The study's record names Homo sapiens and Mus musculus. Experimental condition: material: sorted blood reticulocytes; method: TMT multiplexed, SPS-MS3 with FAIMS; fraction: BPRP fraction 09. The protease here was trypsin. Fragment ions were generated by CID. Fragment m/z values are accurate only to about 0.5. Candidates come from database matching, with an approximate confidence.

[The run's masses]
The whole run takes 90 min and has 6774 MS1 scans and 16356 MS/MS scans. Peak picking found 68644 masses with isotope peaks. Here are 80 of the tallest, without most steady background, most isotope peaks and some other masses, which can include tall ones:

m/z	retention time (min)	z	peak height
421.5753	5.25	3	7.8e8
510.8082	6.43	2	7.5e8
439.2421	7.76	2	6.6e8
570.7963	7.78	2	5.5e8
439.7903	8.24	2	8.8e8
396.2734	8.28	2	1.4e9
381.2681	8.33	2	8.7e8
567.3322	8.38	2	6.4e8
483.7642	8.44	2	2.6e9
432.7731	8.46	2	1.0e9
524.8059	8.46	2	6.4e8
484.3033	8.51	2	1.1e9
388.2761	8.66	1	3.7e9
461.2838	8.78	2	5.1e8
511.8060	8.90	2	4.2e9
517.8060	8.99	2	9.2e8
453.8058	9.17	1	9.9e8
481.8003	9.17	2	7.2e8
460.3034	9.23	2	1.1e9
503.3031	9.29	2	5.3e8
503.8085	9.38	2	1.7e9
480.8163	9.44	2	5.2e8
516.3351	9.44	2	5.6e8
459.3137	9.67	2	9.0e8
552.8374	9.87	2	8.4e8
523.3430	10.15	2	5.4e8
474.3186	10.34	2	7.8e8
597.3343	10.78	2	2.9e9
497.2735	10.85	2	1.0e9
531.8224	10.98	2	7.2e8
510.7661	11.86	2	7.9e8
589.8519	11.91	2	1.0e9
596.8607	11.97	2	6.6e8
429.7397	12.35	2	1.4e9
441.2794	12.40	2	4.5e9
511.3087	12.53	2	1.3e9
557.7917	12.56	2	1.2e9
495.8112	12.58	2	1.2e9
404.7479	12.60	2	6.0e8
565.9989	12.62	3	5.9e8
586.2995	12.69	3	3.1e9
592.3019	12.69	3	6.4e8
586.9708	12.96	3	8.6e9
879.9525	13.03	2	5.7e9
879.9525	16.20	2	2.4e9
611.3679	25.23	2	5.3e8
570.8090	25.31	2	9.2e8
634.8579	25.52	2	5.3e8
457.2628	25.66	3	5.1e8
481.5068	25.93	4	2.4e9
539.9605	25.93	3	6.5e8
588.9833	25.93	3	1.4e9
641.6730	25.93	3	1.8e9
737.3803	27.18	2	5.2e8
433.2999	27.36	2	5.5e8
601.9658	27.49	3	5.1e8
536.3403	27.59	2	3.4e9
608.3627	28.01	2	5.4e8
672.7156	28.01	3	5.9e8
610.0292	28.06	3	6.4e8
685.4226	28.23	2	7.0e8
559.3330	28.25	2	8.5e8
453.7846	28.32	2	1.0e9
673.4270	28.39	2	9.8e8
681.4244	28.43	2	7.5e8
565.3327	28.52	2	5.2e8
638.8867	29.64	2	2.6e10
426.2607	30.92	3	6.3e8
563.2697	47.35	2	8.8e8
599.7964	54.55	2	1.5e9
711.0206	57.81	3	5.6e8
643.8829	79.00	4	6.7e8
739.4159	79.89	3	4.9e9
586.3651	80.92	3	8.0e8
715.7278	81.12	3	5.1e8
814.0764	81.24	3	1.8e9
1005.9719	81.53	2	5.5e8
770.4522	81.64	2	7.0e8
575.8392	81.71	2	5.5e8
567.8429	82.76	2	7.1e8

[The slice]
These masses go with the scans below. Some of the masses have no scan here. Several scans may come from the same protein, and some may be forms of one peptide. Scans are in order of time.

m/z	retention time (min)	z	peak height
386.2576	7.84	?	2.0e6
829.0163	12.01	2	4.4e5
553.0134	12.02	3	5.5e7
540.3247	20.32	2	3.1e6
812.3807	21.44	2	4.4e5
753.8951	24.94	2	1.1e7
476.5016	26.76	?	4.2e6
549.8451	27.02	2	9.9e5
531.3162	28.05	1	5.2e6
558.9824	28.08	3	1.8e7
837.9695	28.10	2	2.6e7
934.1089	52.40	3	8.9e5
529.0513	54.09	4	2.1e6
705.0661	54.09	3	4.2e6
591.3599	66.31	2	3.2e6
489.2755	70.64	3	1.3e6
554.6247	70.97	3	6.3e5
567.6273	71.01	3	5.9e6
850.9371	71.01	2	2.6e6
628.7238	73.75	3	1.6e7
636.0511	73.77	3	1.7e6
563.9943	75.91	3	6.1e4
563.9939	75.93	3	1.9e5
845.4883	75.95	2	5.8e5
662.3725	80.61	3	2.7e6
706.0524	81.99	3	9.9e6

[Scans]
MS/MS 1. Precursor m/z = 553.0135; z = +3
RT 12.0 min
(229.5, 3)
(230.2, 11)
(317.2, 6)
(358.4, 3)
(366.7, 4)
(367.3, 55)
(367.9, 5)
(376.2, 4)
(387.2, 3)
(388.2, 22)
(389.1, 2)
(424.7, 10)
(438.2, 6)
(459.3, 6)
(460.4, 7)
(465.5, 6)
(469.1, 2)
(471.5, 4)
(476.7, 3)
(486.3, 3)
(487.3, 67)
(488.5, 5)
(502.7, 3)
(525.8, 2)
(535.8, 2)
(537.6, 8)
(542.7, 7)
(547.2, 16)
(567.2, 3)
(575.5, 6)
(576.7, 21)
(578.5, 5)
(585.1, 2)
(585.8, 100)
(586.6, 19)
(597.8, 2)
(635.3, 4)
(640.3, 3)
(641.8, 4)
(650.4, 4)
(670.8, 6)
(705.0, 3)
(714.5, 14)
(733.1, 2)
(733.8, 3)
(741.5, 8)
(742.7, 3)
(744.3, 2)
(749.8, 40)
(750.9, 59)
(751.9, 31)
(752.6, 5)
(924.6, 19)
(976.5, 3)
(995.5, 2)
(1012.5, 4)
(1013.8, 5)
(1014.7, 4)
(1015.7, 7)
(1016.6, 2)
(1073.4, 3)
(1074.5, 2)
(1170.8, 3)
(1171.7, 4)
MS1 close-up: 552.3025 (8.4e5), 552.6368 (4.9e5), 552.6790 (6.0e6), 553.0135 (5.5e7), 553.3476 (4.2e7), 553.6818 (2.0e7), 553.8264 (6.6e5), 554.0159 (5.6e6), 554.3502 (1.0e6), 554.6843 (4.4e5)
Possible sequences:
  [+229.1629]-SAVPPGADK[+229.1629]K[+229.1629] | 0.99
Protein: Small ribosomal subunit protein eS10 (Rps10, P63325)
Labelled peaks:
(229.5, 3) [?]
(230.2, 11) [?]
(317.2, 6) [b1]
(358.4, 3) [?]
(366.7, 4) [?]
(367.3, 55) [y2 2+]
(367.9, 5) [?]
(376.2, 4) [y1]
(387.2, 3) [?]
(388.2, 22) [b2]
(389.1, 2) [b2 isotope]
(424.7, 10) [?]
(438.2, 6) [?]
(459.3, 6) [a3]
(460.4, 7) [?]
(465.5, 6) [?]
(469.1, 2) [?]
(471.5, 4) [?]
(476.7, 3) [?]
(486.3, 3) [?]
(487.3, 67) [b3]
(488.5, 5) [b3 isotope]
(502.7, 3) [?]
(525.8, 2) [?]
(535.8, 2) [?]
(537.6, 8) [y6 2+]
(542.7, 7) [?]
(547.2, 16) [precursor-H2O 3+]
(567.2, 3) [?]
(575.5, 6) [?]
(576.7, 21) [y7-H2O 2+]
(578.5, 5) [?]
(585.1, 2) [?]
(585.8, 100) [y7 2+]
(586.6, 19) [?]
(597.8, 2) [?]
(635.3, 4) [?]
(640.3, 3) [?]
(641.8, 4) [?]
(650.4, 4) [?]
(670.8, 6) [y9 2+]
(705.0, 3) [?]
(714.5, 14) [?]
(733.1, 2) [?]
(733.8, 3) [?]
(741.5, 8) [?]
(742.7, 3) [?]
(744.3, 2) [?]
(749.8, 40) [?]
(750.9, 59) [?]
(751.9, 31) [?]
(752.6, 5) [?]
(924.6, 19) [b8]
(976.5, 3) [y5]
(995.5, 2) [?]
(1012.5, 4) [?]
(1013.8, 5) [?]
(1014.7, 4) [?]
(1015.7, 7) [?]
(1016.6, 2) [?]
(1073.4, 3) [?]
(1074.5, 2) [?]
(1170.8, 3) [y7]
(1171.7, 4) [?]

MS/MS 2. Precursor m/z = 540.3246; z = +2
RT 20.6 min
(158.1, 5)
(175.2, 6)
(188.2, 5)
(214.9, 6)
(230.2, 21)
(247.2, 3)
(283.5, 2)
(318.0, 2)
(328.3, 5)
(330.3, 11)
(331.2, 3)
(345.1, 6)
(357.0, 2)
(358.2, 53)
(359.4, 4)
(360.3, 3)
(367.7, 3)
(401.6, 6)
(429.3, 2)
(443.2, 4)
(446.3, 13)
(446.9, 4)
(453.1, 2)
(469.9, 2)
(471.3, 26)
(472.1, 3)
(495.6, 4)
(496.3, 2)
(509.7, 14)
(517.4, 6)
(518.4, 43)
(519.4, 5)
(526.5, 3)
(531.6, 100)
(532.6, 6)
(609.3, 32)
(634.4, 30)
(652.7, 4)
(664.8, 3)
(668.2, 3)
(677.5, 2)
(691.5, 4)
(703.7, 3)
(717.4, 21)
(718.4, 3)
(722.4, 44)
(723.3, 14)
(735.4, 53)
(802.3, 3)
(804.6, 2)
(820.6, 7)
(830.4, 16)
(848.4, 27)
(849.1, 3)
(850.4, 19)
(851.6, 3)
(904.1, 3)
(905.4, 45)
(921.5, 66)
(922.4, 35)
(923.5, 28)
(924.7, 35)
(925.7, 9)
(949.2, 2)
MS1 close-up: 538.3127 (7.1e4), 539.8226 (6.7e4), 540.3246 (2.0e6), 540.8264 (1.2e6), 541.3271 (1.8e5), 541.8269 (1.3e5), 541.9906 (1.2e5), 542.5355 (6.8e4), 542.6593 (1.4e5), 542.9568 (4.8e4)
Possible sequences:
  [+229.1629]-QIYTLGR | 0.99
Protein: Muskelin (Mkln1, O89050)
Labelled peaks:
(158.1, 5) [y1-NH3]
(175.2, 6) [y1]
(188.2, 5) [?]
(214.9, 6) [?]
(230.2, 21) [?]
(247.2, 3) [?]
(283.5, 2) [?]
(318.0, 2) [?]
(328.3, 5) [y3-NH3]
(330.3, 11) [a1]
(331.2, 3) [?]
(345.1, 6) [y3]
(357.0, 2) [?]
(358.2, 53) [b1]
(359.4, 4) [b1 isotope]
(360.3, 3) [?]
(367.7, 3) [?]
(401.6, 6) [?]
(429.3, 2) [y4-NH3]
(443.2, 4) [?]
(446.3, 13) [y4]
(446.9, 4) [?]
(453.1, 2) [?]
(469.9, 2) [?]
(471.3, 26) [b2]
(472.1, 3) [b2 isotope]
(495.6, 4) [?]
(496.3, 2) [?]
(509.7, 14) [?]
(517.4, 6) [?]
(518.4, 43) [?]
(519.4, 5) [?]
(526.5, 3) [?]
(531.6, 100) [precursor-H2O 2+]
(532.6, 6) [?]
(609.3, 32) [y5]
(634.4, 30) [b3]
(652.7, 4) [?]
(664.8, 3) [?]
(668.2, 3) [?]
(677.5, 2) [?]
(691.5, 4) [?]
(703.7, 3) [?]
(717.4, 21) [b4-H2O]
(718.4, 3) [?]
(722.4, 44) [y6]
(723.3, 14) [y6 isotope]
(735.4, 53) [b4]
(802.3, 3) [?]
(804.6, 2) [?]
(820.6, 7) [?]
(830.4, 16) [b5-H2O]
(848.4, 27) [b5]
(849.1, 3) [?]
(850.4, 19) [?]
(851.6, 3) [?]
(904.1, 3) [?]
(905.4, 45) [b6]
(921.5, 66) [?]
(922.4, 35) [?]
(923.5, 28) [?]
(924.7, 35) [?]
(925.7, 9) [?]
(949.2, 2) [?]

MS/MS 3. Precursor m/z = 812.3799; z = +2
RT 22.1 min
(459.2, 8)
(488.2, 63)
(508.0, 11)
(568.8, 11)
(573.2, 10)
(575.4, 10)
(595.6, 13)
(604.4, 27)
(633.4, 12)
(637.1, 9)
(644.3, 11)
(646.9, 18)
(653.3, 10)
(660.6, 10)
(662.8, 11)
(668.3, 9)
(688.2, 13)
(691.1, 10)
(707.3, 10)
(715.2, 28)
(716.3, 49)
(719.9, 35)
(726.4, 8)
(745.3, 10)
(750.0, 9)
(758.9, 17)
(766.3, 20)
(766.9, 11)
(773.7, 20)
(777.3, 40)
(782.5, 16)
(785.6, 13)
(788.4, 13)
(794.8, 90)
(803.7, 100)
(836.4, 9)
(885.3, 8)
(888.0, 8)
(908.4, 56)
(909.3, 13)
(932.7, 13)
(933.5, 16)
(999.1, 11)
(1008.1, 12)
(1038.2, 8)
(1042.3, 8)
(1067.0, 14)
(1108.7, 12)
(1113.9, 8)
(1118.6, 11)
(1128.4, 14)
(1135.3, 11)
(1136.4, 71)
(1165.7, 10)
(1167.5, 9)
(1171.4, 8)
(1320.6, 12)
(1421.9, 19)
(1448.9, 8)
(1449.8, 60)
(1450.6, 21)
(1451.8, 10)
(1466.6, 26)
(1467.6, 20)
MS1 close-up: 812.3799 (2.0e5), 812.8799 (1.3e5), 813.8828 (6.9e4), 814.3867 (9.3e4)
Possible sequences: no reliable match

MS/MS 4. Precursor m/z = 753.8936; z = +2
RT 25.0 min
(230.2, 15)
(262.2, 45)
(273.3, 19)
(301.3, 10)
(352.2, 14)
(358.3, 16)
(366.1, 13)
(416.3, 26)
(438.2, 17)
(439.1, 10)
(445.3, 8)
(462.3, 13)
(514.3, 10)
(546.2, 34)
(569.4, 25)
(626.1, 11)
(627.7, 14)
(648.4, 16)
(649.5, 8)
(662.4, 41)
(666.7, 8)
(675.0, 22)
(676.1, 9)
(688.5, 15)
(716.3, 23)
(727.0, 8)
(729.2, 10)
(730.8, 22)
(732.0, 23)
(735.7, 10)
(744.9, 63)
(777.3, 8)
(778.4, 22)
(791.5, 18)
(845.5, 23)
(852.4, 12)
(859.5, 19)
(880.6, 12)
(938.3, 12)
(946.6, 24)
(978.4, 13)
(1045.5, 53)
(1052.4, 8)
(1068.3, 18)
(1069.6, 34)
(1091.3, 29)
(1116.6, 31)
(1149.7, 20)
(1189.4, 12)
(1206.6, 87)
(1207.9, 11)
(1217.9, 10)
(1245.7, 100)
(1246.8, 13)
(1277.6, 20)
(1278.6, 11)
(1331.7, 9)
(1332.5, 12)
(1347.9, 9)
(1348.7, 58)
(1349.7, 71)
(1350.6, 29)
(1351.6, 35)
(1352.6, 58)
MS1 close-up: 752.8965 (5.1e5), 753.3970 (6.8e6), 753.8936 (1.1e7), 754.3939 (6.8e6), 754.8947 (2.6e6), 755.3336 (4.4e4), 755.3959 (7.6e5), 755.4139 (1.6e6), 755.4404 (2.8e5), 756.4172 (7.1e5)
Possible sequences:
  [+229.1629]-AGPNFETVAESR | 0.99
Protein: Purine nucleoside phosphorylase (Pnp, P23492)
Labelled peaks:
(230.2, 15) [?]
(262.2, 45) [y2]
(273.3, 19) [a1]
(301.3, 10) [b1]
(352.2, 14) [?]
(358.3, 16) [b2]
(366.1, 13) [?]
(416.3, 26) [?]
(438.2, 17) [?]
(439.1, 10) [?]
(445.3, 8) [y4-NH3]
(462.3, 13) [y4]
(514.3, 10) [?]
(546.2, 34) [?]
(569.4, 25) [b4]
(626.1, 11) [?]
(627.7, 14) [?]
(648.4, 16) [?]
(649.5, 8) [?]
(662.4, 41) [y6]
(666.7, 8) [?]
(675.0, 22) [?]
(676.1, 9) [?]
(688.5, 15) [a5]
(716.3, 23) [b5]
(727.0, 8) [?]
(729.2, 10) [?]
(730.8, 22) [?]
(732.0, 23) [?]
(735.7, 10) [?]
(744.9, 63) [precursor-H2O 2+]
(777.3, 8) [?]
(778.4, 22) [?]
(791.5, 18) [y7]
(845.5, 23) [b6]
(852.4, 12) [?]
(859.5, 19) [?]
(880.6, 12) [?]
(938.3, 12) [y8]
(946.6, 24) [b7]
(978.4, 13) [?]
(1045.5, 53) [b8]
(1052.4, 8) [y9]
(1068.3, 18) [?]
(1069.6, 34) [?]
(1091.3, 29) [?]
(1116.6, 31) [b9]
(1149.7, 20) [y10]
(1189.4, 12) [?]
(1206.6, 87) [y11]
(1207.9, 11) [?]
(1217.9, 10) [?]
(1245.7, 100) [b10]
(1246.8, 13) [b10 isotope]
(1277.6, 20) [?]
(1278.6, 11) [?]
(1331.7, 9) [?]
(1332.5, 12) [b11]
(1347.9, 9) [?]
(1348.7, 58) [?]
(1349.7, 71) [?]
(1350.6, 29) [?]
(1351.6, 35) [?]
(1352.6, 58) [?]

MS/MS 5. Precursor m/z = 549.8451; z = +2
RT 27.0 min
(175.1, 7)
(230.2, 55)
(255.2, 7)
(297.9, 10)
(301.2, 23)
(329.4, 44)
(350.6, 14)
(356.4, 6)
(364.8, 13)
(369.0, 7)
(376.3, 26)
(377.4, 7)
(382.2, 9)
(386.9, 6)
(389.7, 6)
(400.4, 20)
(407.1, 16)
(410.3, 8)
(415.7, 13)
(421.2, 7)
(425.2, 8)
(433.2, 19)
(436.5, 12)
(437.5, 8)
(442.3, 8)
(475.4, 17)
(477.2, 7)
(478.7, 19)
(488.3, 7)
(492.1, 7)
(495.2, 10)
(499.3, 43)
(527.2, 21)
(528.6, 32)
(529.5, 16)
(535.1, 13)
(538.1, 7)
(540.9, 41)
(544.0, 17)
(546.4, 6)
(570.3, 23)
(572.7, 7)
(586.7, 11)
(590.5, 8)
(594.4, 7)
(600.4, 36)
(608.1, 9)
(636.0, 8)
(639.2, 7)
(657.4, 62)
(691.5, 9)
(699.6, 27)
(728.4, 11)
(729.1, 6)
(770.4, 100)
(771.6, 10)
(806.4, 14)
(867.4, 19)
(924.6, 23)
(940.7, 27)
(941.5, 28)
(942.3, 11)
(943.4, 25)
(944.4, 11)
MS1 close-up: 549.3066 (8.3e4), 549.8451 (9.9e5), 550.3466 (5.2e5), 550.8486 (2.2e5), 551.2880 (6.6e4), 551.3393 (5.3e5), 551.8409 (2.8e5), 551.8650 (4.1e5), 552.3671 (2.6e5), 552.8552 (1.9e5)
Possible sequences:
  [+229.1629]-VASALVPGR | 0.50
  [+229.1629]-VLSPALGGR | 0.10
  [+229.1629]-VASAVLPGR | 0.10
  another sequence or form | 0.30
Protein: Adenomatous polyposis coli protein 2 (Apc2, Q9Z1K7), if the peptide is right
Labelled peaks, taking the likeliest candidate:
(175.1, 7) [y1]
(230.2, 55) [?]
(255.2, 7) [?]
(297.9, 10) [?]
(301.2, 23) [a1]
(329.4, 44) [b1 or y3]
(350.6, 14) [?]
(356.4, 6) [?]
(364.8, 13) [?]
(369.0, 7) [?]
(376.3, 26) [?]
(377.4, 7) [?]
(382.2, 9) [b2-H2O]
(386.9, 6) [?]
(389.7, 6) [?]
(400.4, 20) [b2]
(407.1, 16) [?]
(410.3, 8) [y4-H2O]
(415.7, 13) [?]
(421.2, 7) [?]
(425.2, 8) [?]
(433.2, 19) [?]
(436.5, 12) [?]
(437.5, 8) [?]
(442.3, 8) [?]
(475.4, 17) [?]
(477.2, 7) [?]
(478.7, 19) [?]
(488.3, 7) [?]
(492.1, 7) [?]
(495.2, 10) [?]
(499.3, 43) [?]
(527.2, 21) [?]
(528.6, 32) [?]
(529.5, 16) [?]
(535.1, 13) [?]
(538.1, 7) [?]
(540.9, 41) [precursor-H2O 2+]
(544.0, 17) [?]
(546.4, 6) [?]
(570.3, 23) [?]
(572.7, 7) [?]
(586.7, 11) [?]
(590.5, 8) [?]
(594.4, 7) [y6-H2O]
(600.4, 36) [?]
(608.1, 9) [?]
(636.0, 8) [?]
(639.2, 7) [?]
(657.4, 62) [?]
(691.5, 9) [?]
(699.6, 27) [y7]
(728.4, 11) [?]
(729.1, 6) [?]
(770.4, 100) [y8]
(771.6, 10) [y8 isotope]
(806.4, 14) [?]
(867.4, 19) [b7]
(924.6, 23) [b8]
(940.7, 27) [?]
(941.5, 28) [?]
(942.3, 11) [?]
(943.4, 25) [?]
(944.4, 11) [?]

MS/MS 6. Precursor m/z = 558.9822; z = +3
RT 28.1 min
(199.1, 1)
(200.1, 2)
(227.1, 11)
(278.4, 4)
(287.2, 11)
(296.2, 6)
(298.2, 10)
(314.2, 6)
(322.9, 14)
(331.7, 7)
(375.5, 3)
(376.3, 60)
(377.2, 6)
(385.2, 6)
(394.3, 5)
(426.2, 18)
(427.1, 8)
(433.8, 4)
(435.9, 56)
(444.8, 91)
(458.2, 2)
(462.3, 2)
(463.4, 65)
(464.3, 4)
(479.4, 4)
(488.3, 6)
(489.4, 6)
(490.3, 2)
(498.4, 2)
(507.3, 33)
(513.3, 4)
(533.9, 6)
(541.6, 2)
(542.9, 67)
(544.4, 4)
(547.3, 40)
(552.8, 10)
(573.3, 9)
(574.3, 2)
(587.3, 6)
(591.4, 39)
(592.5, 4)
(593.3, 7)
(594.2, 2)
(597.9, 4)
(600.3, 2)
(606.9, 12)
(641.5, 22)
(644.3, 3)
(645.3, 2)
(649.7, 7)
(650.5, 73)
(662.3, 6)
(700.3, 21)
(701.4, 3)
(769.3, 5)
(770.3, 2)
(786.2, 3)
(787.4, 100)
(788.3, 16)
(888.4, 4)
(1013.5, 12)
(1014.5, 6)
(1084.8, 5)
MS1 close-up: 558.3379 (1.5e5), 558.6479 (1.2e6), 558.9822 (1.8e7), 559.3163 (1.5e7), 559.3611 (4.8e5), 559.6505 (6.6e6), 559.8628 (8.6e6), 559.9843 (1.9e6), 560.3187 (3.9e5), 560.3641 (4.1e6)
Possible sequences:
  [+229.1629]-DIELSPEAQSK[+229.1629] | 0.99
Protein: Monofunctional C1-tetrahydrofolate synthase, mitochondrial (Mthfd1l, Q3V3R1)
Labelled peaks:
(199.1, 1) [?]
(200.1, 2) [?]
(227.1, 11) [?]
(278.4, 4) [?]
(287.2, 11) [?]
(296.2, 6) [y3 2+]
(298.2, 10) [?]
(314.2, 6) [?]
(322.9, 14) [?]
(331.7, 7) [y4 2+]
(375.5, 3) [?]
(376.3, 60) [y1]
(377.2, 6) [y1 isotope]
(385.2, 6) [b5-H2O 2+]
(394.3, 5) [b5 2+]
(426.2, 18) [?]
(427.1, 8) [?]
(433.8, 4) [b6-H2O 2+]
(435.9, 56) [y6-H2O 2+]
(444.8, 91) [y6 2+]
(458.2, 2) [b2]
(462.3, 2) [?]
(463.4, 65) [y2]
(464.3, 4) [y2 isotope]
(479.4, 4) [?]
(488.3, 6) [y7 2+]
(489.4, 6) [?]
(490.3, 2) [?]
(498.4, 2) [?]
(507.3, 33) [b7 2+]
(513.3, 4) [?]
(533.9, 6) [b8-H2O 2+]
(541.6, 2) [?]
(542.9, 67) [b8 2+]
(544.4, 4) [?]
(547.3, 40) [?]
(552.8, 10) [?]
(573.3, 9) [y3-H2O]
(574.3, 2) [?]
(587.3, 6) [b3]
(591.4, 39) [y3]
(592.5, 4) [y3 isotope]
(593.3, 7) [?]
(594.2, 2) [?]
(597.9, 4) [?]
(600.3, 2) [?]
(606.9, 12) [b9 2+]
(641.5, 22) [b10-H2O 2+]
(644.3, 3) [y4-H2O]
(645.3, 2) [?]
(649.7, 7) [?]
(650.5, 73) [b10 2+]
(662.3, 6) [y4]
(700.3, 21) [b4]
(701.4, 3) [b4 isotope]
(769.3, 5) [?]
(770.3, 2) [?]
(786.2, 3) [?]
(787.4, 100) [b5]
(788.3, 16) [b5 isotope]
(888.4, 4) [y6]
(1013.5, 12) [b7]
(1014.5, 6) [b7 isotope]
(1084.8, 5) [?]

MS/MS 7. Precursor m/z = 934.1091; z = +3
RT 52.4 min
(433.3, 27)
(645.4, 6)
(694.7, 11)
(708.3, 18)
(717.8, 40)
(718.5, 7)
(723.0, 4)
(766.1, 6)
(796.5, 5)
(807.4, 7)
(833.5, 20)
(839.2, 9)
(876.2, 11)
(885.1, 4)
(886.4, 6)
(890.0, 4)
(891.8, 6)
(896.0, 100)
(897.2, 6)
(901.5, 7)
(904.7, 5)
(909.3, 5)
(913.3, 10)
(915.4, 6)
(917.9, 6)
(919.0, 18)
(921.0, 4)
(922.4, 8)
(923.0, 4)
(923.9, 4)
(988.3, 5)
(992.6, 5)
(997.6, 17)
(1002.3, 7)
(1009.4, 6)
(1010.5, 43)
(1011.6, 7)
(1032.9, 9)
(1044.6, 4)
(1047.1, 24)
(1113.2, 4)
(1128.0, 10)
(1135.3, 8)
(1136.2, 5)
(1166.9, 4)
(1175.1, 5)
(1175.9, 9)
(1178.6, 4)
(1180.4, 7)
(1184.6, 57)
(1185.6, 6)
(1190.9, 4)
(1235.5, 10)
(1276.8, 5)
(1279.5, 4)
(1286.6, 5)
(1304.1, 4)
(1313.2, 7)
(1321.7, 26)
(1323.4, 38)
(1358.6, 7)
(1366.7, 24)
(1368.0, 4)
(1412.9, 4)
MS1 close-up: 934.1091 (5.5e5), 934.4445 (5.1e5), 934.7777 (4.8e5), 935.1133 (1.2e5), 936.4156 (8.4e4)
Possible sequences:
  [+229.1629]-TGGTYGEDLGADYNLSQVC[+57.0215]DGK[+229.1629] with a sodium ion in place of a proton (+21.982 Da); the site is not settled | 0.90
Protein: Fatty acid synthase (Fasn, P19096)
Labelled peaks:
(433.3, 27) [y2]
(645.4, 6) [?]
(694.7, 11) [b12 2+]
(708.3, 18) [y4]
(717.8, 40) [?]
(718.5, 7) [?]
(723.0, 4) [?]
(766.1, 6) [?]
(796.5, 5) [?]
(807.4, 7) [y5]
(833.5, 20) [b14 2+]
(839.2, 9) [y13 2+]
(876.2, 11) [?]
(885.1, 4) [?]
(886.4, 6) [?]
(890.0, 4) [b15 2+]
(891.8, 6) [?]
(896.0, 100) [y14 2+]
(897.2, 6) [?]
(901.5, 7) [?]
(904.7, 5) [?]
(909.3, 5) [?]
(913.3, 10) [?]
(915.4, 6) [?]
(917.9, 6) [?]
(919.0, 18) [?]
(921.0, 4) [?]
(922.4, 8) [?]
(923.0, 4) [?]
(923.9, 4) [?]
(988.3, 5) [?]
(992.6, 5) [?]
(997.6, 17) [b17 2+]
(1002.3, 7) [?]
(1009.4, 6) [?]
(1010.5, 43) [b8]
(1011.6, 7) [b8 isotope]
(1032.9, 9) [?]
(1044.6, 4) [?]
(1047.1, 24) [?]
(1113.2, 4) [?]
(1128.0, 10) [y18 2+]
(1135.3, 8) [?]
(1136.2, 5) [?]
(1166.9, 4) [?]
(1175.1, 5) [?]
(1175.9, 9) [b20-H2O 2+ or b20-NH3 2+]
(1178.6, 4) [y19 2+]
(1180.4, 7) [b10]
(1184.6, 57) [b20 2+]
(1185.6, 6) [?]
(1190.9, 4) [?]
(1235.5, 10) [y21 2+]
(1276.8, 5) [?]
(1279.5, 4) [?]
(1286.6, 5) [?]
(1304.1, 4) [?]
(1313.2, 7) [?]
(1321.7, 26) [?]
(1323.4, 38) [?]
(1358.6, 7) [?]
(1366.7, 24) [?]
(1368.0, 4) [?]
(1412.9, 4) [y10]

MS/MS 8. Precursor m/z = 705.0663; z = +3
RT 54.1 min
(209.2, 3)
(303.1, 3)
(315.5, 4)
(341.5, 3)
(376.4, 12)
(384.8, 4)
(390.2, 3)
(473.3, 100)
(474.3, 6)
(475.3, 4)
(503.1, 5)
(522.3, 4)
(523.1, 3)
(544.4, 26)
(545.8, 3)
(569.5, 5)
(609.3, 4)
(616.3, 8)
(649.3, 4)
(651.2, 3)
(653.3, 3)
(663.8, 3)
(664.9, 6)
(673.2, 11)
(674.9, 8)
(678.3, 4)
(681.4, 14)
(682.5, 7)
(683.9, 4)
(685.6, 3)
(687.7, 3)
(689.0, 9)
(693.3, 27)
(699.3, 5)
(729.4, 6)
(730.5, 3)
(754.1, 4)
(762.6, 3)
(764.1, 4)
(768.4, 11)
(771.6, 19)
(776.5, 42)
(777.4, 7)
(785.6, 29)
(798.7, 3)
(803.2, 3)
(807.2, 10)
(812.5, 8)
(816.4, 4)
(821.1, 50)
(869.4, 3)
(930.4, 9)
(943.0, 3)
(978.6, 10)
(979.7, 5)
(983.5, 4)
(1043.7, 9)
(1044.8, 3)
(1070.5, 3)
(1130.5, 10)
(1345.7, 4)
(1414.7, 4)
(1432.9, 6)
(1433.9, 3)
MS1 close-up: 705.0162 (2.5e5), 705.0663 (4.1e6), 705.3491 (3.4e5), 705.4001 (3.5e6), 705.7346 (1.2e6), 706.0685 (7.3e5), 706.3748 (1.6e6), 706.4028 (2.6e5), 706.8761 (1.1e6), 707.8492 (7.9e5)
Possible sequences:
  [+229.1629]-C[+57.0215]ILLSNLSNTSHAPK[+229.1629] | 0.99
Protein: Fatty acid synthase (Fasn, P19096)
Labelled peaks:
(209.2, 3) [?]
(303.1, 3) [?]
(315.5, 4) [?]
(341.5, 3) [?]
(376.4, 12) [y1]
(384.8, 4) [y5 2+]
(390.2, 3) [b1]
(473.3, 100) [y2]
(474.3, 6) [y2 isotope]
(475.3, 4) [?]
(503.1, 5) [b2]
(522.3, 4) [b7 2+]
(523.1, 3) [?]
(544.4, 26) [y3]
(545.8, 3) [?]
(569.5, 5) [?]
(609.3, 4) [?]
(616.3, 8) [b3]
(649.3, 4) [y10 2+]
(651.2, 3) [?]
(653.3, 3) [?]
(663.8, 3) [?]
(664.9, 6) [?]
(673.2, 11) [b10 2+]
(674.9, 8) [?]
(678.3, 4) [?]
(681.4, 14) [y4]
(682.5, 7) [y4 isotope]
(683.9, 4) [?]
(685.6, 3) [?]
(687.7, 3) [?]
(689.0, 9) [?]
(693.3, 27) [y11 2+]
(699.3, 5) [?]
(729.4, 6) [b4]
(730.5, 3) [b4 isotope]
(754.1, 4) [?]
(762.6, 3) [?]
(764.1, 4) [?]
(768.4, 11) [y5]
(771.6, 19) [?]
(776.5, 42) [b12-H2O 2+]
(777.4, 7) [?]
(785.6, 29) [b12 2+]
(798.7, 3) [?]
(803.2, 3) [?]
(807.2, 10) [?]
(812.5, 8) [?]
(816.4, 4) [b5]
(821.1, 50) [b13 2+]
(869.4, 3) [?]
(930.4, 9) [b6]
(943.0, 3) [?]
(978.6, 10) [?]
(979.7, 5) [?]
(983.5, 4) [y7]
(1043.7, 9) [b7]
(1044.8, 3) [b7 isotope]
(1070.5, 3) [y8]
(1130.5, 10) [b8]
(1345.7, 4) [b10]
(1414.7, 4) [?]
(1432.9, 6) [b11]
(1433.9, 3) [b11 isotope]

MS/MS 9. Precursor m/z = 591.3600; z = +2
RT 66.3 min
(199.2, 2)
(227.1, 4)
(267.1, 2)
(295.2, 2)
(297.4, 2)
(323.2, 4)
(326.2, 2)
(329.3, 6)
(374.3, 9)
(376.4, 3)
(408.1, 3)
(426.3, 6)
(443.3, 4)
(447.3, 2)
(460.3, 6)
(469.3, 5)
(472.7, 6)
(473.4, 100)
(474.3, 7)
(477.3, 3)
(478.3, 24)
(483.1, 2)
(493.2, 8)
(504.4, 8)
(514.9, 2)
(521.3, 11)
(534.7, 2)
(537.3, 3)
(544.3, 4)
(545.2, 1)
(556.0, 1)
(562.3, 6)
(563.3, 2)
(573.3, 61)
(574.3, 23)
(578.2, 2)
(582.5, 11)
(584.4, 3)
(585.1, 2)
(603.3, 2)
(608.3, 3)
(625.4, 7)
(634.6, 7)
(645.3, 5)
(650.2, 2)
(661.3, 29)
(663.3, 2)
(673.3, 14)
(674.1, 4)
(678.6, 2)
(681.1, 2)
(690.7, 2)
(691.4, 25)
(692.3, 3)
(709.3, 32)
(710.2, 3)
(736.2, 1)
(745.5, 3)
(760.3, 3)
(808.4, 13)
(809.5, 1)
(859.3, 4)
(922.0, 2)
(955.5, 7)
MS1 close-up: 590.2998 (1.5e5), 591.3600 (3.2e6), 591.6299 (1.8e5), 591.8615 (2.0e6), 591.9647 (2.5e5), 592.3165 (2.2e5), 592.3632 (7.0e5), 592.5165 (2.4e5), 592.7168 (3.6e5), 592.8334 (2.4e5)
Possible sequences:
  ILFFSTPK[+229.1629] | 0.99
Protein: 26S proteasome non-ATPase regulatory subunit 8 (Psmd8, Q9CX56)
Labelled peaks:
(199.2, 2) [a2]
(227.1, 4) [b2]
(267.1, 2) [?]
(295.2, 2) [?]
(297.4, 2) [?]
(323.2, 4) [?]
(326.2, 2) [?]
(329.3, 6) [?]
(374.3, 9) [b3]
(376.4, 3) [?]
(408.1, 3) [?]
(426.3, 6) [?]
(443.3, 4) [?]
(447.3, 2) [?]
(460.3, 6) [?]
(469.3, 5) [?]
(472.7, 6) [?]
(473.4, 100) [y2]
(474.3, 7) [y2 isotope]
(477.3, 3) [?]
(478.3, 24) [y6 2+]
(483.1, 2) [?]
(493.2, 8) [a4]
(504.4, 8) [?]
(514.9, 2) [?]
(521.3, 11) [b4]
(534.7, 2) [?]
(537.3, 3) [?]
(544.3, 4) [?]
(545.2, 1) [?]
(556.0, 1) [?]
(562.3, 6) [?]
(563.3, 2) [?]
(573.3, 61) [?]
(574.3, 23) [?]
(578.2, 2) [?]
(582.5, 11) [precursor-H2O 2+]
(584.4, 3) [?]
(585.1, 2) [?]
(603.3, 2) [?]
(608.3, 3) [b5]
(625.4, 7) [?]
(634.6, 7) [?]
(645.3, 5) [?]
(650.2, 2) [?]
(661.3, 29) [y4]
(663.3, 2) [?]
(673.3, 14) [?]
(674.1, 4) [?]
(678.6, 2) [?]
(681.1, 2) [?]
(690.7, 2) [?]
(691.4, 25) [b6-H2O]
(692.3, 3) [b6-H2O isotope]
(709.3, 32) [b6]
(710.2, 3) [b6 isotope]
(736.2, 1) [?]
(745.5, 3) [?]
(760.3, 3) [?]
(808.4, 13) [y5]
(809.5, 1) [y5 isotope]
(859.3, 4) [?]
(922.0, 2) [?]
(955.5, 7) [y6]

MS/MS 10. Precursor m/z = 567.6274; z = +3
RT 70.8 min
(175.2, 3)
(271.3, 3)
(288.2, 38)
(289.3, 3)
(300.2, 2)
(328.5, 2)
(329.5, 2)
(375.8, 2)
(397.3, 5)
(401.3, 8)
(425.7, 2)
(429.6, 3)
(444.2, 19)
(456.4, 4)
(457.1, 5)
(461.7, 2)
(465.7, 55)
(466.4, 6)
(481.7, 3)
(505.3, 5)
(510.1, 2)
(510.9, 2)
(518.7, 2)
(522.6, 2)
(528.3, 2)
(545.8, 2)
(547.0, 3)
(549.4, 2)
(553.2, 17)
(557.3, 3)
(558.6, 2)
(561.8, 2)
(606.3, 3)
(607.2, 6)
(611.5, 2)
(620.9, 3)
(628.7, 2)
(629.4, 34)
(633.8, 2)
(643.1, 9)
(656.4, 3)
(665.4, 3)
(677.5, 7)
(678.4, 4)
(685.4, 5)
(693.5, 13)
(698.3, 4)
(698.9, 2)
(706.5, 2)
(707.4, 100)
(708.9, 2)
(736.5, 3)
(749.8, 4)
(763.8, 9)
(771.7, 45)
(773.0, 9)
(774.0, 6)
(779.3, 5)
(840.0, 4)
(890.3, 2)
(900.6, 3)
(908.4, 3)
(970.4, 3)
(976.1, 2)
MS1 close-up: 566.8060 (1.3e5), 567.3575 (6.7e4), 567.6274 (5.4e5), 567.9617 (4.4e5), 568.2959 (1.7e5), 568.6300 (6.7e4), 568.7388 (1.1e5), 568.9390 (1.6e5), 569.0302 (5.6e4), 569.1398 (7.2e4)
Possible sequences:
  [+229.1629]-VDLVDENFTELR plus a sodium ion in place of a proton (+21.982 Da), site not determined | 0.90
Protein: Ubiquitin-conjugating enzyme E2 K (Ube2k, P61087)
Labelled peaks:
(175.2, 3) [y1]
(271.3, 3) [?]
(288.2, 38) [y2]
(289.3, 3) [?]
(300.2, 2) [?]
(328.5, 2) [?]
(329.5, 2) [?]
(375.8, 2) [?]
(397.3, 5) [?]
(401.3, 8) [?]
(425.7, 2) [?]
(429.6, 3) [?]
(444.2, 19) [b2]
(456.4, 4) [?]
(457.1, 5) [?]
(461.7, 2) [?]
(465.7, 55) [y7 2+]
(466.4, 6) [?]
(481.7, 3) [?]
(505.3, 5) [?]
(510.1, 2) [?]
(510.9, 2) [?]
(518.7, 2) [?]
(522.6, 2) [?]
(528.3, 2) [?]
(545.8, 2) [?]
(547.0, 3) [?]
(549.4, 2) [?]
(553.2, 17) [?]
(557.3, 3) [b3]
(558.6, 2) [?]
(561.8, 2) [?]
(606.3, 3) [?]
(607.2, 6) [?]
(611.5, 2) [?]
(620.9, 3) [?]
(628.7, 2) [?]
(629.4, 34) [y10 2+]
(633.8, 2) [?]
(643.1, 9) [b9 2+]
(656.4, 3) [b4]
(665.4, 3) [y5]
(677.5, 7) [?]
(678.4, 4) [?]
(685.4, 5) [?]
(693.5, 13) [?]
(698.3, 4) [?]
(698.9, 2) [?]
(706.5, 2) [?]
(707.4, 100) [b10 2+]
(708.9, 2) [?]
(736.5, 3) [?]
(749.8, 4) [?]
(763.8, 9) [b11 2+]
(771.7, 45) [b5]
(773.0, 9) [?]
(774.0, 6) [?]
(779.3, 5) [y6]
(840.0, 4) [?]
(890.3, 2) [?]
(900.6, 3) [?]
(908.4, 3) [?]
(970.4, 3) [?]
(976.1, 2) [?]

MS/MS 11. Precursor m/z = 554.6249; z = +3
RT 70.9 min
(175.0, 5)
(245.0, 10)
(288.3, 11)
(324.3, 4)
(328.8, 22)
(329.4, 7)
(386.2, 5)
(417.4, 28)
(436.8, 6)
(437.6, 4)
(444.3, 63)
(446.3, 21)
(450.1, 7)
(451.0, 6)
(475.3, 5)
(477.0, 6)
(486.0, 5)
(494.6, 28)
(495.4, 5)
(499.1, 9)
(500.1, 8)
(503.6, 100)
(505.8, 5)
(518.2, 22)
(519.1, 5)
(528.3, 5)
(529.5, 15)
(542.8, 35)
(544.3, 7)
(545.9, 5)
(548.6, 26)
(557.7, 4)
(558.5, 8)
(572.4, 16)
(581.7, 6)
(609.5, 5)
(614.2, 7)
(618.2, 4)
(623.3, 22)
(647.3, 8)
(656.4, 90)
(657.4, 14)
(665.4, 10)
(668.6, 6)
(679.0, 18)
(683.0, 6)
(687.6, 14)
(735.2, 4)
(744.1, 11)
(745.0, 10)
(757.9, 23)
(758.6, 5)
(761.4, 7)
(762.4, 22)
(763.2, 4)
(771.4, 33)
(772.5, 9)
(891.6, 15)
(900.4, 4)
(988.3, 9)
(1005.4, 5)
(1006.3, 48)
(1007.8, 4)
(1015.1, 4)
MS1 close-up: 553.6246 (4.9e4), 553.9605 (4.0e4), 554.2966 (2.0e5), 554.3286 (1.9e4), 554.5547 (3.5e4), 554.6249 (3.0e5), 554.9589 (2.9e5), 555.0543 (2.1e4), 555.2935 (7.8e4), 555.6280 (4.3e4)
Against scan 10, the neutral mass is about 39.01 Da lighter. Shared peaks include that scan's b2, b4, b5, y1, y2 and y5. Moved by the same mass, divided by the ion's charge: scan 10's b9 2+ to 623.3, y7 2+ to 446.3.
Possible sequences:
  [+229.1629]-VDLVDEN[-17.0265]FTELR | 0.90
Protein: Ubiquitin-conjugating enzyme E2 K (Ube2k, P61087)
Labelled peaks:
(175.0, 5) [y1]
(245.0, 10) [?]
(288.3, 11) [y2]
(324.3, 4) [?]
(328.8, 22) [?]
(329.4, 7) [b1]
(386.2, 5) [?]
(417.4, 28) [y3]
(436.8, 6) [?]
(437.6, 4) [?]
(444.3, 63) [b2]
(446.3, 21) [y7 2+]
(450.1, 7) [?]
(451.0, 6) [?]
(475.3, 5) [?]
(477.0, 6) [?]
(486.0, 5) [?]
(494.6, 28) [?]
(495.4, 5) [?]
(499.1, 9) [b7 2+]
(500.1, 8) [?]
(503.6, 100) [y8 2+]
(505.8, 5) [?]
(518.2, 22) [y4]
(519.1, 5) [y4 isotope]
(528.3, 5) [?]
(529.5, 15) [a3]
(542.8, 35) [?]
(544.3, 7) [?]
(545.9, 5) [?]
(548.6, 26) [?]
(557.7, 4) [?]
(558.5, 8) [?]
(572.4, 16) [?]
(581.7, 6) [?]
(609.5, 5) [?]
(614.2, 7) [?]
(618.2, 4) [?]
(623.3, 22) [b9 2+]
(647.3, 8) [y5-H2O]
(656.4, 90) [b4]
(657.4, 14) [b4 isotope]
(665.4, 10) [y5]
(668.6, 6) [?]
(679.0, 18) [b10-H2O 2+]
(683.0, 6) [?]
(687.6, 14) [?]
(735.2, 4) [?]
(744.1, 11) [?]
(745.0, 10) [?]
(757.9, 23) [?]
(758.6, 5) [?]
(761.4, 7) [?]
(762.4, 22) [y6]
(763.2, 4) [?]
(771.4, 33) [b5]
(772.5, 9) [b5 isotope]
(891.6, 15) [y7]
(900.4, 4) [b6]
(988.3, 9) [?]
(1005.4, 5) [?]
(1006.3, 48) [y8]
(1007.8, 4) [?]
(1015.1, 4) [?]

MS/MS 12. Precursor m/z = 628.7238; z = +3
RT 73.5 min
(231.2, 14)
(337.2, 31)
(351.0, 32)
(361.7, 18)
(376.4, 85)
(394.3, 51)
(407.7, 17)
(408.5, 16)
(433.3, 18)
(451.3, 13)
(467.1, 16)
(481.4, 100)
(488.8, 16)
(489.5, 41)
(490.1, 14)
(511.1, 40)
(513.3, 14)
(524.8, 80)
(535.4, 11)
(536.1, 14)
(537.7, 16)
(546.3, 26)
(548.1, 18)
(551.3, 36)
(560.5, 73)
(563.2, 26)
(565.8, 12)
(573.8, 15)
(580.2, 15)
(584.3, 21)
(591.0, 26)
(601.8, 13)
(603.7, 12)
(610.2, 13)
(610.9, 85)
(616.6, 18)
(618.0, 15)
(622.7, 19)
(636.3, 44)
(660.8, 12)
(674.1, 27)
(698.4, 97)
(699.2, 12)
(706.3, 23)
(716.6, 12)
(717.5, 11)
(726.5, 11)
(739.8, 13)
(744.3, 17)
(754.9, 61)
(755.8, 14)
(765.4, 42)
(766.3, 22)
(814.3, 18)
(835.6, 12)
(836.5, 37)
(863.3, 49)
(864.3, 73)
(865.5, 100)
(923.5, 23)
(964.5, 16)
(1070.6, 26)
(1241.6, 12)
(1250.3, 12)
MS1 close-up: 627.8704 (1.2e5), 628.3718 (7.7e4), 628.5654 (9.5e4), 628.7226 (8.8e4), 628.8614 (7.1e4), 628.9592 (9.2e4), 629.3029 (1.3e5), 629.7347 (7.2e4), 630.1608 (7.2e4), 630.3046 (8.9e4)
Possible sequences:
  [+229.1629]-K[+229.1629]GGIFSAEFLK[+229.1629] | 0.99
Protein: BCL2/adenovirus E1B 19 kDa protein-interacting protein 3-like (Bnip3l, Q9Z2F7) (or a close relative)
Labelled peaks:
(231.2, 14) [?]
(337.2, 31) [?]
(351.0, 32) [?]
(361.7, 18) [?]
(376.4, 85) [y1]
(394.3, 51) [?]
(407.7, 17) [b4 2+]
(408.5, 16) [?]
(433.3, 18) [?]
(451.3, 13) [?]
(467.1, 16) [?]
(481.4, 100) [b5 2+]
(488.8, 16) [?]
(489.5, 41) [y2]
(490.1, 14) [?]
(511.1, 40) [?]
(513.3, 14) [?]
(524.8, 80) [b6 2+]
(535.4, 11) [?]
(536.1, 14) [y7 2+]
(537.7, 16) [?]
(546.3, 26) [?]
(548.1, 18) [?]
(551.3, 36) [b7-H2O 2+]
(560.5, 73) [b7 2+]
(563.2, 26) [?]
(565.8, 12) [?]
(573.8, 15) [?]
(580.2, 15) [?]
(584.3, 21) [?]
(591.0, 26) [?]
(601.8, 13) [?]
(603.7, 12) [?]
(610.2, 13) [?]
(610.9, 85) [?]
(616.6, 18) [?]
(618.0, 15) [?]
(622.7, 19) [precursor-H2O 3+]
(636.3, 44) [y3]
(660.8, 12) [?]
(674.1, 27) [?]
(698.4, 97) [b9 2+]
(699.2, 12) [?]
(706.3, 23) [?]
(716.6, 12) [?]
(717.5, 11) [?]
(726.5, 11) [?]
(739.8, 13) [?]
(744.3, 17) [?]
(754.9, 61) [b10 2+]
(755.8, 14) [?]
(765.4, 42) [y4]
(766.3, 22) [y4 isotope]
(814.3, 18) [?]
(835.6, 12) [?]
(836.5, 37) [y5]
(863.3, 49) [?]
(864.3, 73) [?]
(865.5, 100) [?]
(923.5, 23) [y6]
(964.5, 16) [?]
(1070.6, 26) [y7]
(1241.6, 12) [?]
(1250.3, 12) [?]

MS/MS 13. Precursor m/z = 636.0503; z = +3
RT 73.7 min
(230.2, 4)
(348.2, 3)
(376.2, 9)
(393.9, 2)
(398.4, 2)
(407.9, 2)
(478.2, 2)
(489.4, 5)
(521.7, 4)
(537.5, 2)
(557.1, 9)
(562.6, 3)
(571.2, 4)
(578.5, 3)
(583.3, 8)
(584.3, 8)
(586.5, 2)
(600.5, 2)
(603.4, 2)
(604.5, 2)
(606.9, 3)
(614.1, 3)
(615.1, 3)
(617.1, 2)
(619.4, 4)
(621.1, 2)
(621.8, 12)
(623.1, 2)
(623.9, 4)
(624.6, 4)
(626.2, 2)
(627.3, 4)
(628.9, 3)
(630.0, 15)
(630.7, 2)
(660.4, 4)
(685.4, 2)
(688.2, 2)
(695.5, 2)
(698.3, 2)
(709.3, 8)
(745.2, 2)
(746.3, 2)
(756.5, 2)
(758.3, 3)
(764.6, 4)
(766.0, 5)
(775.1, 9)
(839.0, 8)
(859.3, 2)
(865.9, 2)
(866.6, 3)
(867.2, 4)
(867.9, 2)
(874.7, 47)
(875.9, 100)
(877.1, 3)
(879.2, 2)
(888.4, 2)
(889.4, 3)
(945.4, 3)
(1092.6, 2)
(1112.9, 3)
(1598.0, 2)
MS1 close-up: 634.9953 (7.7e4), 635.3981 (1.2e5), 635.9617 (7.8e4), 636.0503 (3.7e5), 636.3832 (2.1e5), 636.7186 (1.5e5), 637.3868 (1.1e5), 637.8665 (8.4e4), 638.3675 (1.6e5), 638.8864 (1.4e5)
Compared with scan 12, this peptide measures about 21.98 Da heavier. Shared peaks include that scan's y1 and y2. Moved by the same mass, divided by the ion's charge: that scan's b10 2+ to 766.0, y6 to 945.4, y7 to 1092.6.
Possible sequences:
  [+229.1629]-K[+229.1629]GGIFSAEFLK[+229.1629] and a sodium ion in place of a proton (+21.982 Da), position not fixed by the fragments | 0.85
  another sequence or form | 0.15
Protein: BCL2/adenovirus E1B 19 kDa protein-interacting protein 3-like (Bnip3l, Q9Z2F7) (or a close relative)
Labelled peaks:
(230.2, 4) [?]
(348.2, 3) [?]
(376.2, 9) [y1]
(393.9, 2) [?]
(398.4, 2) [?]
(407.9, 2) [?]
(478.2, 2) [?]
(489.4, 5) [y2]
(521.7, 4) [?]
(537.5, 2) [?]
(557.1, 9) [?]
(562.6, 3) [?]
(571.2, 4) [?]
(578.5, 3) [?]
(583.3, 8) [?]
(584.3, 8) [?]
(586.5, 2) [?]
(600.5, 2) [?]
(603.4, 2) [?]
(604.5, 2) [?]
(606.9, 3) [?]
(614.1, 3) [?]
(615.1, 3) [?]
(617.1, 2) [?]
(619.4, 4) [y3-NH3]
(621.1, 2) [?]
(621.8, 12) [?]
(623.1, 2) [?]
(623.9, 4) [?]
(624.6, 4) [?]
(626.2, 2) [?]
(627.3, 4) [?]
(628.9, 3) [?]
(630.0, 15) [precursor-H2O 3+]
(630.7, 2) [?]
(660.4, 4) [y10 2+]
(685.4, 2) [?]
(688.2, 2) [?]
(695.5, 2) [?]
(698.3, 2) [?]
(709.3, 8) [?]
(745.2, 2) [?]
(746.3, 2) [?]
(756.5, 2) [?]
(758.3, 3) [?]
(764.6, 4) [?]
(766.0, 5) [b10 2+]
(775.1, 9) [?]
(839.0, 8) [?]
(859.3, 2) [?]
(865.9, 2) [?]
(866.6, 3) [?]
(867.2, 4) [?]
(867.9, 2) [?]
(874.7, 47) [?]
(875.9, 100) [?]
(877.1, 3) [?]
(879.2, 2) [?]
(888.4, 2) [?]
(889.4, 3) [?]
(945.4, 3) [y6]
(1092.6, 2) [y7]
(1112.9, 3) [?]
(1598.0, 2) [?]

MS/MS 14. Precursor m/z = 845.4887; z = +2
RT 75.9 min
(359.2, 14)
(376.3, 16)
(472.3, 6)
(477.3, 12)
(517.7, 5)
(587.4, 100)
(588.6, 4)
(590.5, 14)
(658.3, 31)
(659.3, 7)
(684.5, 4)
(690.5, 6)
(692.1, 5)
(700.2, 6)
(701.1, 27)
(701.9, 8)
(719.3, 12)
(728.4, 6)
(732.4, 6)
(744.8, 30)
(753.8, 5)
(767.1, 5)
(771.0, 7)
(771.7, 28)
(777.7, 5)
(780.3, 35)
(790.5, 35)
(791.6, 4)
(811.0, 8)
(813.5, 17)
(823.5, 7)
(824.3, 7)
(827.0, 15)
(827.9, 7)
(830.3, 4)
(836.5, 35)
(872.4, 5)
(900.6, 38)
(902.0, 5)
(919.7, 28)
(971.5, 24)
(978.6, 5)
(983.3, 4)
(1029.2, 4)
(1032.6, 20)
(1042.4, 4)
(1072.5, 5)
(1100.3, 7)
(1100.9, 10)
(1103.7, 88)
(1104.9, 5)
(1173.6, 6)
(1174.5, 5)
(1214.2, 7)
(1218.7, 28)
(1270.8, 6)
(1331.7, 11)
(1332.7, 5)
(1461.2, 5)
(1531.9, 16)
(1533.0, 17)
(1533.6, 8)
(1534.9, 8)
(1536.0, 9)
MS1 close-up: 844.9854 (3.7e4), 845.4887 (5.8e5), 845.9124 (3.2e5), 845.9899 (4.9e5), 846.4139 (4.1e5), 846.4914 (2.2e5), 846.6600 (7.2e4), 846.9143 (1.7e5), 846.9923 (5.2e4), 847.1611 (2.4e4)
Possible sequences:
  [+229.1629]-ELDAIEAELTK[+229.1629] | 0.99
Protein: HAUS augmin-like complex subunit 1 (Haus1, Q8BHX1)
Labelled peaks:
(359.2, 14) [b1]
(376.3, 16) [y1]
(472.3, 6) [b2]
(477.3, 12) [y2]
(517.7, 5) [?]
(587.4, 100) [b3]
(588.6, 4) [?]
(590.5, 14) [y3]
(658.3, 31) [b4]
(659.3, 7) [b4 isotope]
(684.5, 4) [?]
(690.5, 6) [?]
(692.1, 5) [?]
(700.2, 6) [?]
(701.1, 27) [?]
(701.9, 8) [?]
(719.3, 12) [y4]
(728.4, 6) [?]
(732.4, 6) [?]
(744.8, 30) [?]
(753.8, 5) [?]
(767.1, 5) [?]
(771.0, 7) [?]
(771.7, 28) [b5]
(777.7, 5) [?]
(780.3, 35) [?]
(790.5, 35) [y5]
(791.6, 4) [y5 isotope]
(811.0, 8) [?]
(813.5, 17) [?]
(823.5, 7) [?]
(824.3, 7) [?]
(827.0, 15) [?]
(827.9, 7) [?]
(830.3, 4) [?]
(836.5, 35) [precursor-H2O 2+]
(872.4, 5) [?]
(900.6, 38) [b6]
(902.0, 5) [?]
(919.7, 28) [y6]
(971.5, 24) [b7]
(978.6, 5) [?]
(983.3, 4) [?]
(1029.2, 4) [?]
(1032.6, 20) [y7]
(1042.4, 4) [?]
(1072.5, 5) [a8]
(1100.3, 7) [?]
(1100.9, 10) [?]
(1103.7, 88) [y8]
(1104.9, 5) [?]
(1173.6, 6) [?]
(1174.5, 5) [?]
(1214.2, 7) [?]
(1218.7, 28) [y9]
(1270.8, 6) [?]
(1331.7, 11) [y10]
(1332.7, 5) [y10 isotope]
(1461.2, 5) [?]
(1531.9, 16) [?]
(1533.0, 17) [?]
(1533.6, 8) [?]
(1534.9, 8) [?]
(1536.0, 9) [?]

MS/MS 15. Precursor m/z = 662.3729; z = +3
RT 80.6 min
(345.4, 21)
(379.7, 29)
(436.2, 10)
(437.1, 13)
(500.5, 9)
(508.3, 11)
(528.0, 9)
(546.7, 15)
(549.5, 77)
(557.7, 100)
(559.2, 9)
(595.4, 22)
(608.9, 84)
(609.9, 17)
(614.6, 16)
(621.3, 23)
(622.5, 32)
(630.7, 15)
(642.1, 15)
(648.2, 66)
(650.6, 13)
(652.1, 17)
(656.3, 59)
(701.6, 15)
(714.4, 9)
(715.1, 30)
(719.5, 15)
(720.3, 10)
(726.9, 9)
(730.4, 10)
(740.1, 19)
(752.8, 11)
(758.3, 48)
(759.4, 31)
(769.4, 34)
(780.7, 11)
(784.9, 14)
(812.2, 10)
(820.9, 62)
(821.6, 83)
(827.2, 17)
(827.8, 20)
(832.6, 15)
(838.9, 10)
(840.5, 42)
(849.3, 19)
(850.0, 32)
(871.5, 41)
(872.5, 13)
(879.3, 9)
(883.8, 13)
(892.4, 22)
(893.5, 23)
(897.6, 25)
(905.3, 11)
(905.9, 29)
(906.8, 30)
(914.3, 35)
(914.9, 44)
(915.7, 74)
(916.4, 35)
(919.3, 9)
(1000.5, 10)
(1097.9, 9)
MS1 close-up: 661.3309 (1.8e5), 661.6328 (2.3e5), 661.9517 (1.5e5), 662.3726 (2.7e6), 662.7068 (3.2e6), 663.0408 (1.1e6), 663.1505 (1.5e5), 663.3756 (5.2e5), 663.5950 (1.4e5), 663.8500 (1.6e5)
Possible sequences:
  [+229.1629]-DYLHLPPEIVPATLR with a sodium ion in place of a proton (+21.982 Da) (unlocalised) | 0.90
Protein: Small ribosomal subunit protein eS10 (Rps10, P63325)
Labelled peaks:
(345.4, 21) [?]
(379.7, 29) [b4 2+]
(436.2, 10) [b5 2+]
(437.1, 13) [?]
(500.5, 9) [?]
(508.3, 11) [b2]
(528.0, 9) [?]
(546.7, 15) [?]
(549.5, 77) [?]
(557.7, 100) [y10 2+]
(559.2, 9) [?]
(595.4, 22) [?]
(608.9, 84) [b8 2+]
(609.9, 17) [?]
(614.6, 16) [y11 2+]
(621.3, 23) [b3]
(622.5, 32) [?]
(630.7, 15) [?]
(642.1, 15) [?]
(648.2, 66) [?]
(650.6, 13) [?]
(652.1, 17) [?]
(656.3, 59) [y6]
(701.6, 15) [?]
(714.4, 9) [?]
(715.1, 30) [b10 2+]
(719.5, 15) [?]
(720.3, 10) [?]
(726.9, 9) [?]
(730.4, 10) [a4 or y13-H2O 2+]
(740.1, 19) [?]
(752.8, 11) [?]
(758.3, 48) [b4]
(759.4, 31) [?]
(769.4, 34) [y7]
(780.7, 11) [?]
(784.9, 14) [?]
(812.2, 10) [?]
(820.9, 62) [y14 2+]
(821.6, 83) [?]
(827.2, 17) [?]
(827.8, 20) [?]
(832.6, 15) [?]
(838.9, 10) [?]
(840.5, 42) [b13-H2O 2+]
(849.3, 19) [?]
(850.0, 32) [b13 2+]
(871.5, 41) [b5]
(872.5, 13) [b5 isotope]
(879.3, 9) [?]
(883.8, 13) [?]
(892.4, 22) [?]
(893.5, 23) [?]
(897.6, 25) [?]
(905.3, 11) [?]
(905.9, 29) [b14 2+]
(906.8, 30) [?]
(914.3, 35) [?]
(914.9, 44) [?]
(915.7, 74) [?]
(916.4, 35) [?]
(919.3, 9) [?]
(1000.5, 10) [y9-NH3]
(1097.9, 9) [?]

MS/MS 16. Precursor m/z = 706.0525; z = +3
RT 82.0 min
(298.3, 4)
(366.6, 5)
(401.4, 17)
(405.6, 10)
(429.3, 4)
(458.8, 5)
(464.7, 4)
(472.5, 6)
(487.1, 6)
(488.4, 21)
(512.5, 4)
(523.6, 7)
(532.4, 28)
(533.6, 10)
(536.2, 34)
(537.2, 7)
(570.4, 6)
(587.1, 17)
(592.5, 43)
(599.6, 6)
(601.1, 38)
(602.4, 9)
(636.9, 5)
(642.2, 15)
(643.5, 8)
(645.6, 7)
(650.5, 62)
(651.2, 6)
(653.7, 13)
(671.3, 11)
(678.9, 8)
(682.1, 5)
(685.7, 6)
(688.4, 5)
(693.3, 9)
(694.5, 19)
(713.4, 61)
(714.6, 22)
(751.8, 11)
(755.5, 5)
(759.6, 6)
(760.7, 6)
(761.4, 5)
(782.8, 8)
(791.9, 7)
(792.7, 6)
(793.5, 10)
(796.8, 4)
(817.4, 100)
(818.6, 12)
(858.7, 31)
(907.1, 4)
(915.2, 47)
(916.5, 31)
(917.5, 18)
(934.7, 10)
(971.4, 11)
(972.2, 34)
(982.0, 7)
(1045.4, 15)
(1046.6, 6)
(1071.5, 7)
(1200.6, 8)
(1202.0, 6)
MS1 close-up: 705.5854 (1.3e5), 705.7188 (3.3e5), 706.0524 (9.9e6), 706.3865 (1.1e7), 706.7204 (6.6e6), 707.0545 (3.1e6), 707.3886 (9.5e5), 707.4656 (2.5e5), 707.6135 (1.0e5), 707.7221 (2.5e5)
Possible sequences:
  [+229.1629]-AAGGLNPNFEVGDIMLIR | 0.99
Protein: Purine nucleoside phosphorylase (Pnp, P23492)
Labelled peaks:
(298.3, 4) [?]
(366.6, 5) [?]
(401.4, 17) [y3 or a3]
(405.6, 10) [?]
(429.3, 4) [b3]
(458.8, 5) [y8 2+]
(464.7, 4) [?]
(472.5, 6) [?]
(487.1, 6) [?]
(488.4, 21) [?]
(512.5, 4) [?]
(523.6, 7) [?]
(532.4, 28) [y4]
(533.6, 10) [y4 isotope]
(536.2, 34) [b9 2+]
(537.2, 7) [?]
(570.4, 6) [?]
(587.1, 17) [?]
(592.5, 43) [?]
(599.6, 6) [?]
(601.1, 38) [b10 2+]
(602.4, 9) [?]
(636.9, 5) [?]
(642.2, 15) [?]
(643.5, 8) [?]
(645.6, 7) [?]
(650.5, 62) [b11 2+]
(651.2, 6) [?]
(653.7, 13) [y11 2+]
(671.3, 11) [?]
(678.9, 8) [b12 2+]
(682.1, 5) [?]
(685.7, 6) [?]
(688.4, 5) [?]
(693.3, 9) [y12-H2O 2+]
(694.5, 19) [?]
(713.4, 61) [b6]
(714.6, 22) [b6 isotope]
(751.8, 11) [?]
(755.5, 5) [?]
(759.6, 6) [y13 2+]
(760.7, 6) [?]
(761.4, 5) [?]
(782.8, 8) [?]
(791.9, 7) [?]
(792.7, 6) [?]
(793.5, 10) [?]
(796.8, 4) [?]
(817.4, 100) [y7]
(818.6, 12) [y7 isotope]
(858.7, 31) [b15 2+]
(907.1, 4) [?]
(915.2, 47) [b16 2+]
(916.5, 31) [y8]
(917.5, 18) [y8 isotope]
(934.7, 10) [?]
(971.4, 11) [b17 2+]
(972.2, 34) [?]
(982.0, 7) [?]
(1045.4, 15) [y9]
(1046.6, 6) [y9 isotope]
(1071.5, 7) [b9]
(1200.6, 8) [b10]
(1202.0, 6) [?]

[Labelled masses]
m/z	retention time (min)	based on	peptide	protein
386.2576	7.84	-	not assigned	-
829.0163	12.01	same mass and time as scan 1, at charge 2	[+229.1629]-SAVPPGADK[+229.1629]K[+229.1629]	Rps10
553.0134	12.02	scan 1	[+229.1629]-SAVPPGADK[+229.1629]K[+229.1629]	Rps10
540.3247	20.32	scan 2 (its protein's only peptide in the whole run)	[+229.1629]-QIYTLGR	Mkln1 (rests on one peptide)
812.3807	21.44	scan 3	not assigned	-
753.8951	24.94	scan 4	[+229.1629]-AGPNFETVAESR	Pnp
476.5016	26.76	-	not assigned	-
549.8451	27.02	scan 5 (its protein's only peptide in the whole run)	[+229.1629]-VASALVPGR (only a guess)	Apc2, if the peptide is right (rests on one peptide)
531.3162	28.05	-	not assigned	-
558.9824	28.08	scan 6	[+229.1629]-DIELSPEAQSK[+229.1629]	Mthfd1l
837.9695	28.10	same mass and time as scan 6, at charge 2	[+229.1629]-DIELSPEAQSK[+229.1629]	Mthfd1l
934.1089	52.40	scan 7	[+229.1629]-TGGTYGEDLGADYNLSQVC[+57.0215]DGK[+229.1629] plus a sodium ion in place of a proton (+21.982 Da), site not determined	Fasn
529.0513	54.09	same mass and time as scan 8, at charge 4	[+229.1629]-C[+57.0215]ILLSNLSNTSHAPK[+229.1629]	Fasn
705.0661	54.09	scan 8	[+229.1629]-C[+57.0215]ILLSNLSNTSHAPK[+229.1629]	Fasn
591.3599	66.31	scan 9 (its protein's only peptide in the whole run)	ILFFSTPK[+229.1629]	Psmd8 (rests on one peptide)
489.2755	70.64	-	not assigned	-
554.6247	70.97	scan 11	[+229.1629]-VDLVDEN[-17.0265]FTELR	Ube2k
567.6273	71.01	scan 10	[+229.1629]-VDLVDENFTELR + a sodium ion in place of a proton (+21.982 Da) (site open)	Ube2k
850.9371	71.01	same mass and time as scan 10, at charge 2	[+229.1629]-VDLVDENFTELR + a sodium ion in place of a proton (+21.982 Da) (site open)	Ube2k
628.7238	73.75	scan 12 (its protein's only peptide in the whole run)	[+229.1629]-K[+229.1629]GGIFSAEFLK[+229.1629]	Bnip3l (or a close relative) (rests on one peptide)
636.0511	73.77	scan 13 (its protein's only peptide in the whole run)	[+229.1629]-K[+229.1629]GGIFSAEFLK[+229.1629] with a sodium ion in place of a proton (+21.982 Da) (unlocalised)	Bnip3l (or a close relative) (rests on one peptide)
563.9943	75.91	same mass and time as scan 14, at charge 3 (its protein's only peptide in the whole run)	[+229.1629]-ELDAIEAELTK[+229.1629]	Haus1 (rests on one peptide)
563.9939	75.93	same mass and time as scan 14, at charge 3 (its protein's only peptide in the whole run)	[+229.1629]-ELDAIEAELTK[+229.1629]	Haus1 (rests on one peptide)
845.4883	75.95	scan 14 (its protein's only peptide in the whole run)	[+229.1629]-ELDAIEAELTK[+229.1629]	Haus1 (rests on one peptide)
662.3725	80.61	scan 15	[+229.1629]-DYLHLPPEIVPATLR, carrying a sodium ion in place of a proton (+21.982 Da) at an undetermined site	Rps10
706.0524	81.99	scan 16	[+229.1629]-AAGGLNPNFEVGDIMLIR	Pnp

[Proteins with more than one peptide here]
- Scans 1 and 15: 2 peptides of Small ribosomal subunit protein eS10 (Rps10, P63325). These scans cover residues 81-95 and 130-139 of its 165 residues.
- Scans 4 and 16: 2 peptides of Purine nucleoside phosphorylase (Pnp, P23492). These scans cover residues 116-133 and 196-207 of its 289 residues.
- Scans 7 and 8: 2 peptides of Fatty acid synthase (Fasn, P19096). These scans cover residues 1464-1478 and 2443-2464 of its 2504 residues.